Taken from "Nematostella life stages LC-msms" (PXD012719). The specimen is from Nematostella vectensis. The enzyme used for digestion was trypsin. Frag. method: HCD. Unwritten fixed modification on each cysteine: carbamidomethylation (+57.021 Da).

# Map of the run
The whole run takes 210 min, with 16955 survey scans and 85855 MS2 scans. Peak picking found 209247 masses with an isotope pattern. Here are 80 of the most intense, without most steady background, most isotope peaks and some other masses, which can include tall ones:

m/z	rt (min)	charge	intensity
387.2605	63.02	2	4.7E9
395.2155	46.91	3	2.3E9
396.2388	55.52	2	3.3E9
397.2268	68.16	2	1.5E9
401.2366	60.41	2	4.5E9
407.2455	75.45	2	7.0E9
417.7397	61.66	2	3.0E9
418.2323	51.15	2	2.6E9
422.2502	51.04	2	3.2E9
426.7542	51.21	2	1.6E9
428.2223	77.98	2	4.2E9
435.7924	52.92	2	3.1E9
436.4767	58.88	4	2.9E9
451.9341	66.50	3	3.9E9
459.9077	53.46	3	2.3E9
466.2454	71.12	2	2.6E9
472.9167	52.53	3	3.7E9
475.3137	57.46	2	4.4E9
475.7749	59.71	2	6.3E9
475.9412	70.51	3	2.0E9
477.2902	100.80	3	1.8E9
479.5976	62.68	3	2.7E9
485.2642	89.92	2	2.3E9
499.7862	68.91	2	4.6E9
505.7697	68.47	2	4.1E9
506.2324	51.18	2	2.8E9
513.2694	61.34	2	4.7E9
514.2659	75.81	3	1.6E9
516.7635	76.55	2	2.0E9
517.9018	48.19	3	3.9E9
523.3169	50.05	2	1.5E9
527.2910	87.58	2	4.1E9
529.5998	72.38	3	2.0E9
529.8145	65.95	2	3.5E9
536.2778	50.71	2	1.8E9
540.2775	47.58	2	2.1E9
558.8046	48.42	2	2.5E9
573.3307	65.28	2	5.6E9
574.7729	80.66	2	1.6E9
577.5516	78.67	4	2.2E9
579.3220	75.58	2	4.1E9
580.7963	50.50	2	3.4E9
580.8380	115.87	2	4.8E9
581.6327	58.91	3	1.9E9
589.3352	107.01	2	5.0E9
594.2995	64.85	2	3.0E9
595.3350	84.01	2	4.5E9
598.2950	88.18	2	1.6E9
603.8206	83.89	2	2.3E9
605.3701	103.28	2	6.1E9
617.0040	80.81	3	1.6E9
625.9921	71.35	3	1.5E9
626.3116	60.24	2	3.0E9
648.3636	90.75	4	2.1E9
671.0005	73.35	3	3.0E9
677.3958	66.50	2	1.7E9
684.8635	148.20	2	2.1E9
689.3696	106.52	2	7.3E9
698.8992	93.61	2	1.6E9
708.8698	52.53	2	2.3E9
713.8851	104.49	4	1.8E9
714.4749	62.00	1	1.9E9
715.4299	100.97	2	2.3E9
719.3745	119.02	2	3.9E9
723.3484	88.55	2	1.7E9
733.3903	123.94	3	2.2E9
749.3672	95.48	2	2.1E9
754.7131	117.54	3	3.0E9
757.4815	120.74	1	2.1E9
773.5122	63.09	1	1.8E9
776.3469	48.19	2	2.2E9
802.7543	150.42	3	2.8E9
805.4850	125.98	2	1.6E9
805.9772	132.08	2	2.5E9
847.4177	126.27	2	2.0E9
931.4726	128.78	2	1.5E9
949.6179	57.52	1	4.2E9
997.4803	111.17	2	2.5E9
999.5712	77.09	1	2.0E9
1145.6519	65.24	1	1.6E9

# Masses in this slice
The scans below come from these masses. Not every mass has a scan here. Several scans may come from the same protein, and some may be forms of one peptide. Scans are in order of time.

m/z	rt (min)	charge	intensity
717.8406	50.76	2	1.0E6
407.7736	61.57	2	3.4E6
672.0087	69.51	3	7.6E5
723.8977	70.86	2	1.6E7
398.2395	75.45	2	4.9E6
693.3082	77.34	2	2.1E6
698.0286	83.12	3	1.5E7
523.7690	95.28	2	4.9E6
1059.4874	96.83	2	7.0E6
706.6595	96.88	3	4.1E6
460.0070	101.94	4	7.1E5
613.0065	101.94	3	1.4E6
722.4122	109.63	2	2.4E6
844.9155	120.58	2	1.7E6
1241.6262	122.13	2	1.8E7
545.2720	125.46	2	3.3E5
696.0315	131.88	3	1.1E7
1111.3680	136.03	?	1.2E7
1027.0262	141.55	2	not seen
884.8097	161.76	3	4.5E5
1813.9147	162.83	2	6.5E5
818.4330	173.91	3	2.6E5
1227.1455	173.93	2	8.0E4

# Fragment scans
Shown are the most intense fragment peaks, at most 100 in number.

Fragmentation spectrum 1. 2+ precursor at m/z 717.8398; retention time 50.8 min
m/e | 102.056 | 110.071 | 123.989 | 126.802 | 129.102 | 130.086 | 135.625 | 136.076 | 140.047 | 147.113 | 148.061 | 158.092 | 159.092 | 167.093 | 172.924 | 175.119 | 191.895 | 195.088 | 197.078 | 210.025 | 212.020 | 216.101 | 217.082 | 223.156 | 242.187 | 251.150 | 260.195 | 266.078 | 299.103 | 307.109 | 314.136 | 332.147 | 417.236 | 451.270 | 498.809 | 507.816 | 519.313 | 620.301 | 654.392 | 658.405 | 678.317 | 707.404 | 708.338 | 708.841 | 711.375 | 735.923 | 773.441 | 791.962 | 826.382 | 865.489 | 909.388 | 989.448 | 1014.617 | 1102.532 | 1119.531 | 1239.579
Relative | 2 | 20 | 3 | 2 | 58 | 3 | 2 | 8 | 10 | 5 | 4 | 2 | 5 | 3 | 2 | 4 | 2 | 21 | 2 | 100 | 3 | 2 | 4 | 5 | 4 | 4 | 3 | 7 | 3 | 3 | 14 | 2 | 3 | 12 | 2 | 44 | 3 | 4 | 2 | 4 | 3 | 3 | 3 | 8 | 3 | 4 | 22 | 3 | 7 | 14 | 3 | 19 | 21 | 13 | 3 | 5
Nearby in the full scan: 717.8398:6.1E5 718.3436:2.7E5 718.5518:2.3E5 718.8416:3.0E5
ID: HGHIYSCLAGYR as its M+1 isotope
Estimated probability: 80%
Competing matches: anything else (confidence 20%)
Protein: Exosome complex component CSL4 (NEMVEDRAFT_v1g238196, A7RH11), if the peptide is right
Labelled peaks:
ion	m/z
b2	195.088
imm H	110.071
y8	989.448
b3-18	314.136
y9	1102.532
p-18^2 13C	708.841
imm Y	136.076
y7	826.382
y10	1239.579
y1	175.119
y10^2	620.301
p-18^2	708.338
a2	167.093
b3	332.147
y1-17	158.092

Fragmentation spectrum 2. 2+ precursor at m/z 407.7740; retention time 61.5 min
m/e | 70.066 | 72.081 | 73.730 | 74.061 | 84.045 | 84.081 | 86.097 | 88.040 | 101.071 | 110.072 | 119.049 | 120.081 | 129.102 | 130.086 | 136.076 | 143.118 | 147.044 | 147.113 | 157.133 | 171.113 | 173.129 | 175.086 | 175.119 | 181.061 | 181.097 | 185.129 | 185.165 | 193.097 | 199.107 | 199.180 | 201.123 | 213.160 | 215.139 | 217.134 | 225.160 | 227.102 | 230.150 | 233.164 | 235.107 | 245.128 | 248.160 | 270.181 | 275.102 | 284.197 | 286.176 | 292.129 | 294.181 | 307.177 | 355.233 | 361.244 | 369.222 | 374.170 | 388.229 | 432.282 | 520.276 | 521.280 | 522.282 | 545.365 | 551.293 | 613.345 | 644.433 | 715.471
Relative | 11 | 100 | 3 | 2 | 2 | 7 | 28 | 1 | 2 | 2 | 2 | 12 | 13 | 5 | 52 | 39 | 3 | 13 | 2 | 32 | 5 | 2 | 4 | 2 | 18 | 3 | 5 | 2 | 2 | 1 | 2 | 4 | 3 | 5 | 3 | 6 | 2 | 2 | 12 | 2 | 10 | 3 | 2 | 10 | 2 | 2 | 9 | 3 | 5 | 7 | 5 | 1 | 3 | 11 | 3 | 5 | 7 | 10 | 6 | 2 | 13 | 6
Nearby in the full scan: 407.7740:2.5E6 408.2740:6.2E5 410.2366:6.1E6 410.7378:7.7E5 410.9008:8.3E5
ID: VAVIALTK
Estimated probability: 99%
Protein: carbonyl reductase (NADPH) (NEMVEDRAFT_v1g238099, A7RGK5)
Labelled peaks:
ion	m/z
imm V	72.081
a2	143.118
b2	171.113
imm L/I	86.097
y1-18	129.102
y1	147.113
y6	644.433
y4	432.282
y2	248.160
y5	545.365
internal AVI	284.197
imm K-17	84.081
y3	361.244
y7	715.471
internal VI-28	185.165
internal AVIA	355.233
y1-17	130.086
internal VI	213.160
b3	270.181
internal LT	215.139
internal IA	185.129
y2-18	230.150
internal ALT	286.176
internal IA-28	157.133
imm T	74.061

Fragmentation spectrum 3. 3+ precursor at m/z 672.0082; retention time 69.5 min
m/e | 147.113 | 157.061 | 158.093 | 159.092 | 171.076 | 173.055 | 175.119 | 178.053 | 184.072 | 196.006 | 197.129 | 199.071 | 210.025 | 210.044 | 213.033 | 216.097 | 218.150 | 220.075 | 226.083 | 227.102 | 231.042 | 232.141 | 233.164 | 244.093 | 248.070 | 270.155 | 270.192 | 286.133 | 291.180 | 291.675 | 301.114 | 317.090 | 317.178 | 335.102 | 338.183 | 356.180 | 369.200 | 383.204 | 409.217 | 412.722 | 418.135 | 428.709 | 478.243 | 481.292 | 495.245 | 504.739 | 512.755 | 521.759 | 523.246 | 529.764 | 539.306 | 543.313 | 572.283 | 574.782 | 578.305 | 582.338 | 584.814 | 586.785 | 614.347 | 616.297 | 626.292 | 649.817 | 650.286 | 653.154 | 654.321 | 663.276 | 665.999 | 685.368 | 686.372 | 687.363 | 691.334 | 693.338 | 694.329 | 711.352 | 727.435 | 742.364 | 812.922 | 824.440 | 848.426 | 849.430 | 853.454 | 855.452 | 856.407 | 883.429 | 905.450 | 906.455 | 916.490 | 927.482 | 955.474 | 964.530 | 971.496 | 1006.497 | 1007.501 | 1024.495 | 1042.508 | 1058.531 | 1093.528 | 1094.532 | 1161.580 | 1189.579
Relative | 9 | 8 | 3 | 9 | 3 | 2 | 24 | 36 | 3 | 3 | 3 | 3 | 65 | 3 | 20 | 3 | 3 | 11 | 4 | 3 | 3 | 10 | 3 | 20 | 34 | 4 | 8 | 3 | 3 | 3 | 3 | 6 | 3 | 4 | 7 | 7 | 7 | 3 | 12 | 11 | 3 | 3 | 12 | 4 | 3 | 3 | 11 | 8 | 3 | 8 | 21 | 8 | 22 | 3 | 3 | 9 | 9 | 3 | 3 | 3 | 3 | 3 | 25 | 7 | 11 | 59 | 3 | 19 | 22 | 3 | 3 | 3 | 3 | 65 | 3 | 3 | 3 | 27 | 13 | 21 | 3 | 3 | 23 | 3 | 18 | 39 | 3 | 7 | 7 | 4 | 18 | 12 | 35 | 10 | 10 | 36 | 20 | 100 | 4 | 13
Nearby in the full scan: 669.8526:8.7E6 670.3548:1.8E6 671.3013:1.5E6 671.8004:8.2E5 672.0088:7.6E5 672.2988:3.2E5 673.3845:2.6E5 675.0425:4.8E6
ID: RLPNTCNVSFIGDGLHGR as its M+1 isotope
Estimated probability: 99%
Protein: Selenocysteine lyase (NEMVEDRAFT_v1g139992, A7T075)
Labelled peaks:
ion	m/z
y7	711.352
y10	1058.531
y8	824.440
y1	175.119
b7	856.407
y5	539.306
y9	971.496
b10	1189.579
b8^2	478.243
y8^2	412.722
b9-18^2	512.755
y6	654.321
b9	1042.508
b9-18	1024.495
y2	232.141
b5	582.338
b9^2	521.759
b2	270.192
y10^2	529.764
b8	955.474
a8	927.482
y7^2	356.180
y3	369.200
b4	481.292
y5^2	270.155
a10	1161.580
y1-17	158.093
b5^2	291.675
b6	742.364
b7^2	428.709
y7-18	693.338
y7-17	694.329
p-17^3	665.999
b10-17^2	586.785

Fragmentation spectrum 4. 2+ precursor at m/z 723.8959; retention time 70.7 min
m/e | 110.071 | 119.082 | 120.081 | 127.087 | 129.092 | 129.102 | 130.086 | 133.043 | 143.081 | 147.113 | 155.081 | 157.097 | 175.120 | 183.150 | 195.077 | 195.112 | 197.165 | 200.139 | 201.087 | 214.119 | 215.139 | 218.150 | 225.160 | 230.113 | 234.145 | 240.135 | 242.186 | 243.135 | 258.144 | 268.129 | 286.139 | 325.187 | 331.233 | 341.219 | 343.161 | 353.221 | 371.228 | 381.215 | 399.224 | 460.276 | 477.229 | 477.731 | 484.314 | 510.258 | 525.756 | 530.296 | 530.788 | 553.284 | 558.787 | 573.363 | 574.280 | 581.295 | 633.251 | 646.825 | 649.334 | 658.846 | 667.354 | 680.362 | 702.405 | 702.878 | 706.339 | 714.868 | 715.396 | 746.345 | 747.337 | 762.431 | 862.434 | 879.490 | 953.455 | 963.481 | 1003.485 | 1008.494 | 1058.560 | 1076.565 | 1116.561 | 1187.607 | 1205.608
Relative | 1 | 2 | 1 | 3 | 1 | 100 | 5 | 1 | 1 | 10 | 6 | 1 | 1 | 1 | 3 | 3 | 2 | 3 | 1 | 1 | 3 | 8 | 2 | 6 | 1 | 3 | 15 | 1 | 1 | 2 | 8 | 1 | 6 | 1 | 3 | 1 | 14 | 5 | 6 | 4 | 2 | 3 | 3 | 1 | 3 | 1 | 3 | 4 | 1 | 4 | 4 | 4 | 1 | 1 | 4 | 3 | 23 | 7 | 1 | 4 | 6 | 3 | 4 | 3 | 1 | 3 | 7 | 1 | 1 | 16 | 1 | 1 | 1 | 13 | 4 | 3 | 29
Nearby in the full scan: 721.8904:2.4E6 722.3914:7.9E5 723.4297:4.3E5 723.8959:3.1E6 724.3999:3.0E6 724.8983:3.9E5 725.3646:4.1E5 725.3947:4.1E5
ID: KIEIQTNSGSIEK
Estimated probability: 70%
Competing matches: anything else (confidence 30%)
Protein: GRHL1/CP2 C-terminal domain-containing protein (NEMVEDRAFT_v1g231729, A7RFN3), if the peptide is right
Labelled peaks:
ion	m/z
y1-18	129.102
y11	1205.608
y9	963.481
b2	242.186
b3	371.228
y10	1076.565
y1	147.113
y1-17	130.086
y11-18	1187.607
b4	484.314
b2-17	225.160
b3-18	353.221
b10	1058.560
y2-18	258.144

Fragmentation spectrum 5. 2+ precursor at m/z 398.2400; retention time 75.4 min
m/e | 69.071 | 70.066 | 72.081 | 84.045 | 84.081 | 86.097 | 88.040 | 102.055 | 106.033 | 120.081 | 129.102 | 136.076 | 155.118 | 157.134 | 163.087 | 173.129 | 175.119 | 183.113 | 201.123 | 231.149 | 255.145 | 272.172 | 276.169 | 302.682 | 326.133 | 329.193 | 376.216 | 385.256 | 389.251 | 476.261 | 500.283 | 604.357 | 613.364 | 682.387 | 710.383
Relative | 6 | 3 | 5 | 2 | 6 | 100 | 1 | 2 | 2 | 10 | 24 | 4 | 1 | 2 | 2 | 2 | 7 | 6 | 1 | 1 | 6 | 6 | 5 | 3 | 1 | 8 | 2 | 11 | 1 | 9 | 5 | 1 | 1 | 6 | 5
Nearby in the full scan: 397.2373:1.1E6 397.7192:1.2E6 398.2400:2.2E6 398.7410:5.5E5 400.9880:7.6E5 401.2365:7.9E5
ID: not identified

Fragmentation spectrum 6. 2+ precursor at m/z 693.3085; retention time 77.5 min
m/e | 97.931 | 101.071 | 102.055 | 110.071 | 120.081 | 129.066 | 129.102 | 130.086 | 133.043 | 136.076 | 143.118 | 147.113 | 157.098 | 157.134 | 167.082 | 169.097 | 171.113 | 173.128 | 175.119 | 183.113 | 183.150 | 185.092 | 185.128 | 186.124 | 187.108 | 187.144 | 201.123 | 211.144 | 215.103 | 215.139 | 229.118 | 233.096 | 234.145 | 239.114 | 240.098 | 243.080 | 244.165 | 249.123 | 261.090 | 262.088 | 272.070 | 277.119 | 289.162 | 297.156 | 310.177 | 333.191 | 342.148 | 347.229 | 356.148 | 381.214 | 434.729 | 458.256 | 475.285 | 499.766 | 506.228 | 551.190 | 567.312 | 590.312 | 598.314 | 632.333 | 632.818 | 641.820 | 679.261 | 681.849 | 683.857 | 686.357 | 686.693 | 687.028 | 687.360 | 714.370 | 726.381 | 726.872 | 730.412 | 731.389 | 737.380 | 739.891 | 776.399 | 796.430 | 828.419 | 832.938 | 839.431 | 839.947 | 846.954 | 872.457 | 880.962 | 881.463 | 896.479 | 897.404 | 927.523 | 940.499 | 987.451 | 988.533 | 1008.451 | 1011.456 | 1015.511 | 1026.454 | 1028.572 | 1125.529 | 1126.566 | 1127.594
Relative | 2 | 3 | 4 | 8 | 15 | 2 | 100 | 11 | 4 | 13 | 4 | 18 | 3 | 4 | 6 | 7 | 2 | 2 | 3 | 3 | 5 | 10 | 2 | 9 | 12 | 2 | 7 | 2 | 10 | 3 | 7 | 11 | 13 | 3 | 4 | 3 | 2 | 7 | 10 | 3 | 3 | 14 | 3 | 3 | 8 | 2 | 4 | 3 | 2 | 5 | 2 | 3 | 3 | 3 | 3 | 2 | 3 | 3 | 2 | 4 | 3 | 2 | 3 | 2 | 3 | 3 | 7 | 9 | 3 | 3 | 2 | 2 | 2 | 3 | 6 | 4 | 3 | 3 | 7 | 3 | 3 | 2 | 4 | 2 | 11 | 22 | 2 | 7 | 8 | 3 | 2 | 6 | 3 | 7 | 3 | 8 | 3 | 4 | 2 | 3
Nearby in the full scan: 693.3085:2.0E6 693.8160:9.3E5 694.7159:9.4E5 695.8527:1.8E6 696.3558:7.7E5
ID: EMVECFDQISK
Estimated probability: 99%
Protein: Delta(3,5)-Delta(2,4)-dienoyl-CoA isomerase, mitochondrial (NEMVEDRAFT_v1g114223, A7SDI6)
Labelled peaks:
ion	m/z
y1-18	129.102
y1	147.113
imm F	120.081
y2	234.145
y1-17	130.086
a2	233.096
b2	261.090
y8	1026.454
y7	897.404
y6	737.380
y9	1125.529
a1	102.055
b3-18	342.148
imm C(cam)	133.043
imm Q	101.071
y5	590.312
y8-18	1008.451
y3	347.229
y4	475.285
b2-18	243.080
y4-17	458.256
internal CFDQ	551.190

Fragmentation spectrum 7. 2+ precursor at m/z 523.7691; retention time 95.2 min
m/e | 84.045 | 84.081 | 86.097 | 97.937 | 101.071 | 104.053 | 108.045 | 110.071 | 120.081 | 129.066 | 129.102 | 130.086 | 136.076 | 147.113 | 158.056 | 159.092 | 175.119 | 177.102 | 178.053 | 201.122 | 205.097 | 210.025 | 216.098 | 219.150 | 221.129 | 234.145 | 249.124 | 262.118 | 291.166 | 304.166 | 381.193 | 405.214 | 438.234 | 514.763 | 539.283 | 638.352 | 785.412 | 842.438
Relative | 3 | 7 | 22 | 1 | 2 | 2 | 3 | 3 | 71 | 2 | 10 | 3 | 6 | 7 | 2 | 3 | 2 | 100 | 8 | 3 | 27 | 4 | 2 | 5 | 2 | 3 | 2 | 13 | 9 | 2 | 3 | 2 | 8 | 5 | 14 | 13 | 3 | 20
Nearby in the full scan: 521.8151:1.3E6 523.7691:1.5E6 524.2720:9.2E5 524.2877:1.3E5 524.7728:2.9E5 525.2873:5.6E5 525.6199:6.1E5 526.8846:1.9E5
ID: GFGFVTFGSK
Estimated probability: 99%
Protein: RRM domain-containing protein (NEMVEDRAFT_v1g143489, A7T2U1)
Labelled peaks:
ion	m/z
a2	177.102
imm F	120.081
b2	205.097
y8	842.438
y5	539.283
b3	262.118
y6	638.352
y1-18	129.102
y3	291.166
y4	438.234
y1	147.113
imm K-17	84.081
p-18^2	514.763
y1-17	130.086
y2	234.145
internal VT	201.122
y7	785.412
internal GFV	304.166
internal TF-28	221.129
internal GFVT	405.214
internal TF	249.124

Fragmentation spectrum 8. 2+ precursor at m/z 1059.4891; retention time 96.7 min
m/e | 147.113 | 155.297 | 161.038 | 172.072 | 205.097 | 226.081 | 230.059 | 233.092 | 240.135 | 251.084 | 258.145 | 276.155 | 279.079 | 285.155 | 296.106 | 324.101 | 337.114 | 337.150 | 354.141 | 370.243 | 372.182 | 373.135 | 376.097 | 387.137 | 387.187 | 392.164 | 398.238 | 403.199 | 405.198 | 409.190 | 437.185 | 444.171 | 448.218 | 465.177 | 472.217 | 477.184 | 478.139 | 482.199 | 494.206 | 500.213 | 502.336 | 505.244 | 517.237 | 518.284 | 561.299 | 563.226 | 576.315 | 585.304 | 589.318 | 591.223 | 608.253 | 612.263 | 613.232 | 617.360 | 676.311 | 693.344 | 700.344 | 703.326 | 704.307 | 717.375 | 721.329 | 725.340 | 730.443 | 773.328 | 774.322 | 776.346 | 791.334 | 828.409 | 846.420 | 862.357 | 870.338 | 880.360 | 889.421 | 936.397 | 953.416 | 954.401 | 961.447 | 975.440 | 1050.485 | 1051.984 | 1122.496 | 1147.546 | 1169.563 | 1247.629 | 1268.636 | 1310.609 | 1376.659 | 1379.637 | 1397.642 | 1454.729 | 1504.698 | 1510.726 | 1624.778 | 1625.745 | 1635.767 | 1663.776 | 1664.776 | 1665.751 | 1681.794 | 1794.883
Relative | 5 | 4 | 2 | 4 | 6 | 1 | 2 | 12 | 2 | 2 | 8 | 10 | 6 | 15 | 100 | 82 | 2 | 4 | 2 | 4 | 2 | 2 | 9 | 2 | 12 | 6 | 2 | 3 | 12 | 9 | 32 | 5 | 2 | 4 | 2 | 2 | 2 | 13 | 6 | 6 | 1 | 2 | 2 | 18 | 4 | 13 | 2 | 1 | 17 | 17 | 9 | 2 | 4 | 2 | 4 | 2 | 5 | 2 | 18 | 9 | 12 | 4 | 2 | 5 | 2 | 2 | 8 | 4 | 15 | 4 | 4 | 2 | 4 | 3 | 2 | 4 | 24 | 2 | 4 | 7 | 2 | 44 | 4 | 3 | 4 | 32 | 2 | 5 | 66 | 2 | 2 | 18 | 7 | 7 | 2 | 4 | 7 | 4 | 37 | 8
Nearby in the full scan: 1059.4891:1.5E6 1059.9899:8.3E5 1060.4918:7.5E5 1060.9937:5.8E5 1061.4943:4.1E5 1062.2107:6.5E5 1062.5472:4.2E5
ID: CYIGNLSYSVDEQALEEK
Estimated probability: 99%
Protein: RRM domain-containing protein (NEMVEDRAFT_v1g143489, A7T2U1)
Labelled peaks:
ion	m/z
a2	296.106
b2	324.101
y12	1397.642
y10	1147.546
y15	1681.794
y11	1310.609
b3	437.185
y8	961.447
b6-17	704.307
y4	518.284
y13	1510.726
y5	589.318
b5-17	591.223
y7	846.420
internal IGN	285.155
y3-18	387.187
y3	405.198
b6	721.329
y2	276.155
a3	409.190
b5	608.253
y6	717.375
y2-18	258.145
b7-17	791.334
y16	1794.883
y14	1624.778
y15-17	1664.776
b4	494.206
internal DEQA	444.171
y6-17	700.344
y1	147.113
y12-18	1379.637
y7-18	828.409
y16-17^2	889.421
b8-17	954.401
internal GN	172.072
y15-18	1663.776
p-18^2	1050.485
b8-18	953.416
internal IGNL	398.238
internal DEQ	373.135
b6-18	703.326
internal YIGN	448.218

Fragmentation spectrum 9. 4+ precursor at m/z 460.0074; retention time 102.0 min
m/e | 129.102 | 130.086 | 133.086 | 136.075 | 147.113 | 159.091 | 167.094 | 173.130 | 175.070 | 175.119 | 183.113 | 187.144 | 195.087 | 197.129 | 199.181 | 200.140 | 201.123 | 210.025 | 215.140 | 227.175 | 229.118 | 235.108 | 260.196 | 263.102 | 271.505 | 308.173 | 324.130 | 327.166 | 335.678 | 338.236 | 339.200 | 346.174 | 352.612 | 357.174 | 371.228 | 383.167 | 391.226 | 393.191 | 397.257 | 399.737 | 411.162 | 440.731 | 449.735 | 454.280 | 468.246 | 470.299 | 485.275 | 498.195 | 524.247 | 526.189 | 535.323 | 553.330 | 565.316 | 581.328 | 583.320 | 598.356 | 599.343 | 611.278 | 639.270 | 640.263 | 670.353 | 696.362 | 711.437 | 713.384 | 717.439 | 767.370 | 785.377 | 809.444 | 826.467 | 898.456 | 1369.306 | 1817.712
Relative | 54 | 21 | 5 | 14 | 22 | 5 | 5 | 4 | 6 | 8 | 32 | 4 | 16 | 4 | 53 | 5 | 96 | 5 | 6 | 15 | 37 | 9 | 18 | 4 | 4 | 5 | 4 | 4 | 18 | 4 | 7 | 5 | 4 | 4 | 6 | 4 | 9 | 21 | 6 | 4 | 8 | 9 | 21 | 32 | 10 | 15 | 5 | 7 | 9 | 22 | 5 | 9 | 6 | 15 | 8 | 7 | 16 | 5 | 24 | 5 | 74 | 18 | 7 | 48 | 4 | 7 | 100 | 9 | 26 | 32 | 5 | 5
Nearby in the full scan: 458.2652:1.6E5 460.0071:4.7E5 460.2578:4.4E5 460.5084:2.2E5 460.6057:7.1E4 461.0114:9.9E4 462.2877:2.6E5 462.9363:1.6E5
ID: DLKLENLLLDSEGHIK
Estimated probability: 99%
Protein: Protein kinase domain-containing protein (NEMVEDRAFT_v1g155794, A8DVA9)
Labelled peaks:
ion	m/z
y7	785.377
a2	201.123
y6	670.353
y1-18	129.102
internal LL-28	199.181
b6	713.384
b2	229.118
y8	898.456
y4	454.280
b7	826.467
y1	147.113
y8^2	449.735
y7^2	393.191
y1-17	130.086
b6-17	696.362
y6^2	335.678
y2	260.196
internal GH	195.087
b5	599.343
b4	470.299
internal LL	227.175
b5-18	581.328
b7-17	809.444
y8-18^2	440.731
y5	583.320
internal SEGH	411.162
y7-18	767.370
b3-18	339.200
y5-18	565.316
y3	397.257
internal KLE	371.228
internal GHI	308.173
internal GH-28	167.094
internal KLEN	485.275
internal LEN	357.174
internal EGH	324.130
y6-17^2	327.166

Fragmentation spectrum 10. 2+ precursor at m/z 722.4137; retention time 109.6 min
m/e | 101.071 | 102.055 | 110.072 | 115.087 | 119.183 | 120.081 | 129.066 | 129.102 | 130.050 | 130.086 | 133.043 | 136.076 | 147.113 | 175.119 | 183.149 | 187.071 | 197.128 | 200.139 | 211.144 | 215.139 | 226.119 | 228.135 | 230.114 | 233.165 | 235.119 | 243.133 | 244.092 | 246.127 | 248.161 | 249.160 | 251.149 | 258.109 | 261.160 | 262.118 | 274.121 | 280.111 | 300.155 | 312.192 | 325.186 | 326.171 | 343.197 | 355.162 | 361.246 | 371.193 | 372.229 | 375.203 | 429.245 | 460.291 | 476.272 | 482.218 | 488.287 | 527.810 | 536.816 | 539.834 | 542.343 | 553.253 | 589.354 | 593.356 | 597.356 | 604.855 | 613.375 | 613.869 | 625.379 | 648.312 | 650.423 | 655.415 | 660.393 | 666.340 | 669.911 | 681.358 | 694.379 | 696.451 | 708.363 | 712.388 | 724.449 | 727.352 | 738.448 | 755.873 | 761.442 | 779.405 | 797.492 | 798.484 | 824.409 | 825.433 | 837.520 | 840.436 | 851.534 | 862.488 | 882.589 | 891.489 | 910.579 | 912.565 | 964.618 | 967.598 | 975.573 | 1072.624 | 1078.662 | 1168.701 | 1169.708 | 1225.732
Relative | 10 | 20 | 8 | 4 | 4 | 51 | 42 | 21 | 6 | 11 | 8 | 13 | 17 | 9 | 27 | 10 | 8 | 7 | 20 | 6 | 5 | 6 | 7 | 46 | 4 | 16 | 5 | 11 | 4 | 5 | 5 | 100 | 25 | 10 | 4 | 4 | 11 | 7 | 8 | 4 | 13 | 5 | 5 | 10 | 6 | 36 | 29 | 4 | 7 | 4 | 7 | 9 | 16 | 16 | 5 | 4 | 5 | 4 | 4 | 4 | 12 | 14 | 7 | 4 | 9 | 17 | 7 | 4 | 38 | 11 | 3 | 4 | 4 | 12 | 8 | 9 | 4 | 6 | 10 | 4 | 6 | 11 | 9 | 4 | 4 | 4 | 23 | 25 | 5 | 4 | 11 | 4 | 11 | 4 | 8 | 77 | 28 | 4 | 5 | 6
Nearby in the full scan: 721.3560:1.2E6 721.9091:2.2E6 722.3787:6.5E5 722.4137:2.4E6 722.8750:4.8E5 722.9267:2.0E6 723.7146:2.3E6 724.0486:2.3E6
ID: AGELPLTTALDLTK as its M+1 isotope
Estimated probability: 99%
Protein: Aminopeptidase (NEMVEDRAFT_v1g102784, A7S394)
Labelled peaks:
ion	m/z
b3	258.109
y10	1072.624
b2	129.066
y8	862.488
y1-18	129.102
imm E	102.055
y1	147.113
y10^2	536.816
a4	343.197
y1-17	130.086
internal GEL	300.155
a2	101.071
b4	371.193
y7	761.442
y10-18^2	527.810
y9	975.573
y4	476.272
a3	230.114
y6	660.393
internal PLT	312.192
y9^2	488.287
y3	361.246
y5	589.354
y11^2	593.356
y2	248.161

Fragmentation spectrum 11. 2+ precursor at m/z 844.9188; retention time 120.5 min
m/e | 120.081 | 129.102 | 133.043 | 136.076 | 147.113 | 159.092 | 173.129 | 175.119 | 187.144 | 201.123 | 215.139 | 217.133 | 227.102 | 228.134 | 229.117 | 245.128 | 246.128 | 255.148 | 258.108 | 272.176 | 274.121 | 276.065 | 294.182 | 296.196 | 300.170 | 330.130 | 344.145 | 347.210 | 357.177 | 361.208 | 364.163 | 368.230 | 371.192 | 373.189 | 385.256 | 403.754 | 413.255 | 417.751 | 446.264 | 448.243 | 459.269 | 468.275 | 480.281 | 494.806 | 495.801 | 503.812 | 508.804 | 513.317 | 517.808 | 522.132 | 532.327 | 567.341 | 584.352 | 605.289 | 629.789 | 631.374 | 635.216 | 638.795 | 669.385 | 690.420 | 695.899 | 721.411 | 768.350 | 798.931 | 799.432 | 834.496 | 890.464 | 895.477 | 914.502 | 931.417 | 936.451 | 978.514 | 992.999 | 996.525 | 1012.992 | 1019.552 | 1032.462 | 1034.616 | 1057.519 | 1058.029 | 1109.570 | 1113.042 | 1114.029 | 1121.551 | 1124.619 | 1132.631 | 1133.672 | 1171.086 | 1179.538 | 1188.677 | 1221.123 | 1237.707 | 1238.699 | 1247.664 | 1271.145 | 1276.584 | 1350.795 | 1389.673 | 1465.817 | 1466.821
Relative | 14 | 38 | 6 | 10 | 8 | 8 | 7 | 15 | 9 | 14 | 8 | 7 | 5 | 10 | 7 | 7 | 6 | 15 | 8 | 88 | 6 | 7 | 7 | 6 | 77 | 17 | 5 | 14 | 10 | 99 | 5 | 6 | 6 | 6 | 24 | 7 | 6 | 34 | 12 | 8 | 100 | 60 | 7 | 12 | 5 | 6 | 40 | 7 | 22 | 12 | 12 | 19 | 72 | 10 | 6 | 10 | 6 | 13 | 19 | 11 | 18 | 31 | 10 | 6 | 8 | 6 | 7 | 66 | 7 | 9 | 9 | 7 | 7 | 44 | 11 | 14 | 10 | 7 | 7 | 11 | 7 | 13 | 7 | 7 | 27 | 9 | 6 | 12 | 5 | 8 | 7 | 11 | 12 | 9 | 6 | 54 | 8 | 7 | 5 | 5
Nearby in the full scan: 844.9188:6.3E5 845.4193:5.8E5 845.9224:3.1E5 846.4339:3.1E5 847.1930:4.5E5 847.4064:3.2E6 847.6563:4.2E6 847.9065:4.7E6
ID: WIIPFTYYTQNDK
Estimated probability: 99%
Protein: Aminopeptidase (NEMVEDRAFT_v1g102784, A7S394)
Labelled peaks:
ion	m/z
a2	272.176
b2	300.170
y10	1276.584
y1-18	129.102
a3	385.256
imm F	120.081
y10^2	638.795
y5	605.289
imm Y	136.076
y8	1032.462
y6	768.350
y7	931.417
imm W	159.092
y1	147.113
y11	1389.673
y10-18^2	629.789
b3	413.255
y9	1179.538

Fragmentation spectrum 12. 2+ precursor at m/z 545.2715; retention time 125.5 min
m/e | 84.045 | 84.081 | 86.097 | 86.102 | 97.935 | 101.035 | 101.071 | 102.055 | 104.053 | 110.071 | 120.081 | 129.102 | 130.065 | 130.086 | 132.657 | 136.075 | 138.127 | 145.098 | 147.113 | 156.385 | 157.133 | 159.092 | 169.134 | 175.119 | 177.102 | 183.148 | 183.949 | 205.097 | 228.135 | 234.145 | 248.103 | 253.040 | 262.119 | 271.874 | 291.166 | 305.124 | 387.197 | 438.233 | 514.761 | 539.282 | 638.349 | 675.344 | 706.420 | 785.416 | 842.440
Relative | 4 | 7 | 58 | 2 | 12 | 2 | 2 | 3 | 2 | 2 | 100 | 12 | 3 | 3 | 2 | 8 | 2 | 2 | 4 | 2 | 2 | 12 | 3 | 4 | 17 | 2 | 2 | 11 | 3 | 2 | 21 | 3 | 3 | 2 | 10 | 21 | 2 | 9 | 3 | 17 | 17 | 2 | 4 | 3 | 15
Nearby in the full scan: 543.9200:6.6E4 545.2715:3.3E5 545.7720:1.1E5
Relative to scan 7, the neutral mass is about 43.00 Da heavier. The peaks in common include that scan's y1, y2, y3, y4, y5, y6, y7 and y8. Shifted by that mass: that scan's b2 to 248.103, b3 to 305.124.
ID: (carb)-GFGFVTFGSK
Estimated probability: 85%
Competing matches: anything else (confidence 15%)
Protein: RRM domain-containing protein (NEMVEDRAFT_v1g143489, A7T2U1)
Labelled peaks:
ion	m/z
imm F	120.081
b2	248.103
b3	305.124
internal FG-28	177.102
y5	539.282
y6	638.349
y8	842.440
y1-18	129.102
internal FG	205.097
y3	291.166
y4	438.233
imm K-17	84.081
y1	147.113
y7	785.416
y1-17	130.086
y2	234.145
b1	101.035

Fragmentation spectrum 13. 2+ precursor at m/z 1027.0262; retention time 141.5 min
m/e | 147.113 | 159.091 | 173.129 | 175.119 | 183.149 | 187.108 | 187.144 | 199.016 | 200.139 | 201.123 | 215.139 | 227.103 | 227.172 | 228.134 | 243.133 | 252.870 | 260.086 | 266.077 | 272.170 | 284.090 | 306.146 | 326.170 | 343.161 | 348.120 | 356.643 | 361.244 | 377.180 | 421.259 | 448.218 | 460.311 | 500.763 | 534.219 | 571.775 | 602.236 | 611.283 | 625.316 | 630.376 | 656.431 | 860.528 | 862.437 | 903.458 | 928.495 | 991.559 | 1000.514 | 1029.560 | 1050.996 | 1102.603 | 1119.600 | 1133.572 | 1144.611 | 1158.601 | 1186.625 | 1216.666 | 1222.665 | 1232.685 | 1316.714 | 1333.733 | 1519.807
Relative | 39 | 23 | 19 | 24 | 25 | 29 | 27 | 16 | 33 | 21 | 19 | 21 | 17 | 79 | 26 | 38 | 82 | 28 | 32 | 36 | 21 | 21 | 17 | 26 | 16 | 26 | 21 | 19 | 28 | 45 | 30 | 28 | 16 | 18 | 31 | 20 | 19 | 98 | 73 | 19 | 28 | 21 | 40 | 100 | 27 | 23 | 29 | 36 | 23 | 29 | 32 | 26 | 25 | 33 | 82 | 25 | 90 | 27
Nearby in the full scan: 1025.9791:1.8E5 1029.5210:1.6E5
ID: SVMDTWTLQMGFPVVTIK
Estimated probability: 99%
Protein: Aminopeptidase (NEMVEDRAFT_v1g102784, A7S394)
Labelled peaks:
ion	m/z
y6	656.431
y12	1333.733
y11	1232.685
y8	860.528
y4	460.311
y9	991.559
y1	147.113
y10	1119.600
b2	187.108
y10-17	1102.603
b5	534.219
y13	1519.807
y3	361.244
internal MDT	348.120
y12-17	1316.714
imm W	159.091

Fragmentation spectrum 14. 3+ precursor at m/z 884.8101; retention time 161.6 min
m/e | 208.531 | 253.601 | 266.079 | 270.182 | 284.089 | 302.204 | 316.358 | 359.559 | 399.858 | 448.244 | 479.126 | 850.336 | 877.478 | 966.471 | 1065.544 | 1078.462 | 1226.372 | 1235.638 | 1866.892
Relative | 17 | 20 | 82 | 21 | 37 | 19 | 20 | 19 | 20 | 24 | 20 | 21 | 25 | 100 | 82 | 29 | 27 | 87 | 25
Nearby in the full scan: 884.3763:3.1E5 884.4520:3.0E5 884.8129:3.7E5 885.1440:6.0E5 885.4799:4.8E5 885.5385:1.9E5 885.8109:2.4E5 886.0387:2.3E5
ID: AKFTSPSLTQSGLVGLVEEFISDVK
Estimated probability: 60%
Competing matches: anything else (confidence 40%)
Protein: carbonyl reductase (NADPH) (NEMVEDRAFT_v1g238099, A7RGK5), if the peptide is right
Labelled peaks:
ion	m/z
y8	966.471
y11	1235.638
y9	1065.544
y4	448.244
internal GLV	270.182

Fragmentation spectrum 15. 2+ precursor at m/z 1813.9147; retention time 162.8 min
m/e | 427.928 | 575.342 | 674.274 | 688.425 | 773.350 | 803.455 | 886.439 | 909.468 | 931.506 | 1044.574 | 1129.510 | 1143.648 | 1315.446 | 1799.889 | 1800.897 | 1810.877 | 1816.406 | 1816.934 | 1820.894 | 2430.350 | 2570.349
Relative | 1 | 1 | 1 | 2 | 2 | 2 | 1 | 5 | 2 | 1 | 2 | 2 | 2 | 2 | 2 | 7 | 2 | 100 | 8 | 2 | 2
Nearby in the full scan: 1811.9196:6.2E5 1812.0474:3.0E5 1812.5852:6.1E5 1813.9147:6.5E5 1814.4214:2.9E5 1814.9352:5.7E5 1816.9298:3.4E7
ID: EEGLNPVFHQLDITSQESINKLRDYLSSTYK as its M+2 isotope
Estimated probability: 30%
Competing matches: EEGLNPVFHQLDITSQESIN(deam)KLRDYLSSTYK as its M+1 isotope (confidence 5%); anything else (confidence 65%)
Protein: carbonyl reductase (NADPH) (NEMVEDRAFT_v1g238099, A7RGK5), if the peptide is right
Labelled peaks for the first candidate:
ion	m/z
y15	1816.934
y15-17 13C	1800.897
y15-17	1799.889
b8	886.439

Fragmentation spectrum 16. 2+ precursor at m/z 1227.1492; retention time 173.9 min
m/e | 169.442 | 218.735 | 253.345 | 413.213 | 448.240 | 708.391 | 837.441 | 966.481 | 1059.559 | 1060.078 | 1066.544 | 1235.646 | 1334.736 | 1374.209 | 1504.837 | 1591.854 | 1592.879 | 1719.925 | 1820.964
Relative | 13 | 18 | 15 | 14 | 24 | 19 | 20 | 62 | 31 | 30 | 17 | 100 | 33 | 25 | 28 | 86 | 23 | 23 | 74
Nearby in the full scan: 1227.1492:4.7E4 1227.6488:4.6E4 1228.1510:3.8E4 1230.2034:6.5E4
ID: FTSPSLTQSGLVGLVEEFISDVK
Estimated probability: 99%
Protein: carbonyl reductase (NADPH) (NEMVEDRAFT_v1g238099, A7RGK5)
Labelled peaks:
ion	m/z
y11	1235.646
y15	1591.854
y17	1820.964
y8	966.481
y12	1334.736
y20^2	1059.559
y14	1504.837
y4	448.240
y16	1719.925
y7	837.441
y6	708.391

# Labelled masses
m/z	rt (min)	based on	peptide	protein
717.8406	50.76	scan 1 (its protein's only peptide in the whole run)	HGHIYSCLAGYR as its M+1 isotope (uncertain)	Exosome complex component CSL4 (A7RH11), if the peptide is right (rests on one peptide)
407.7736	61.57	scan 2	VAVIALTK	carbonyl reductase (NADPH) (A7RGK5)
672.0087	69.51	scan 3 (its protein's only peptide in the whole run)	RLPNTCNVSFIGDGLHGR as its M+1 isotope	Selenocysteine lyase (A7T075) (rests on one peptide)
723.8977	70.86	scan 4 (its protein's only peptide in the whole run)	KIEIQTNSGSIEK (uncertain)	GRHL1/CP2 C-terminal domain-containing protein (A7RFN3), if the peptide is right (rests on one peptide)
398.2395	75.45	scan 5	unknown	-
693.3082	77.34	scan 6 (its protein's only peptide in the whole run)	EMVECFDQISK	Delta(3,5)-Delta(2,4)-dienoyl-CoA isomerase, mitochondrial (A7SDI6) (rests on one peptide)
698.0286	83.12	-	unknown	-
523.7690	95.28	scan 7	GFGFVTFGSK	RRM domain-containing protein (A7T2U1)
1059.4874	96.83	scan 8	CYIGNLSYSVDEQALEEK	RRM domain-containing protein (A7T2U1)
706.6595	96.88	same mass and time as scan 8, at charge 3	CYIGNLSYSVDEQALEEK	RRM domain-containing protein (A7T2U1)
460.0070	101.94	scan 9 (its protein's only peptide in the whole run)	DLKLENLLLDSEGHIK	Protein kinase domain-containing protein (A8DVA9) (rests on one peptide)
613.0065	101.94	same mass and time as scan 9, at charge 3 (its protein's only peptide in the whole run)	DLKLENLLLDSEGHIK	Protein kinase domain-containing protein (A8DVA9) (rests on one peptide)
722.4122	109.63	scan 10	AGELPLTTALDLTK as its M+1 isotope	Aminopeptidase (A7S394)
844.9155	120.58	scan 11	WIIPFTYYTQNDK	Aminopeptidase (A7S394)
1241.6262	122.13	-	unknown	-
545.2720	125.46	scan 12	(carb)-GFGFVTFGSK	RRM domain-containing protein (A7T2U1)
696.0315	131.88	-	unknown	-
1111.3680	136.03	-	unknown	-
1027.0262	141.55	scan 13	SVMDTWTLQMGFPVVTIK	Aminopeptidase (A7S394)
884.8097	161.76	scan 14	AKFTSPSLTQSGLVGLVEEFISDVK (uncertain)	carbonyl reductase (NADPH) (A7RGK5), if the peptide is right
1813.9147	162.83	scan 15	EEGLNPVFHQLDITSQESINKLRDYLSSTYK as its M+2 isotope (only a guess)	carbonyl reductase (NADPH) (A7RGK5), if the peptide is right
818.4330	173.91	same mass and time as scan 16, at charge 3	FTSPSLTQSGLVGLVEEFISDVK	carbonyl reductase (NADPH) (A7RGK5)
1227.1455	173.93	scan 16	FTSPSLTQSGLVGLVEEFISDVK	carbonyl reductase (NADPH) (A7RGK5)

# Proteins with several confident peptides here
- Scans 2 and 16: 2 peptides of carbonyl reductase (NADPH) (NEMVEDRAFT_v1g238099, A7RGK5). These scans cover residues 158-180 and 199-206 of its 275 residues. Scans 14 and 15 may belong here too.
- Scans 7, 8 and 12: 2 peptides of RRM domain-containing protein (NEMVEDRAFT_v1g143489, A7T2U1). These scans cover residues 7-24 and 46-55 of its 89 residues.
- Scans 10, 11 and 13: 3 peptides of Aminopeptidase (NEMVEDRAFT_v1g102784, A7S394). These scans cover residues 451-468, 499-511 and 586-599 of its 865 residues.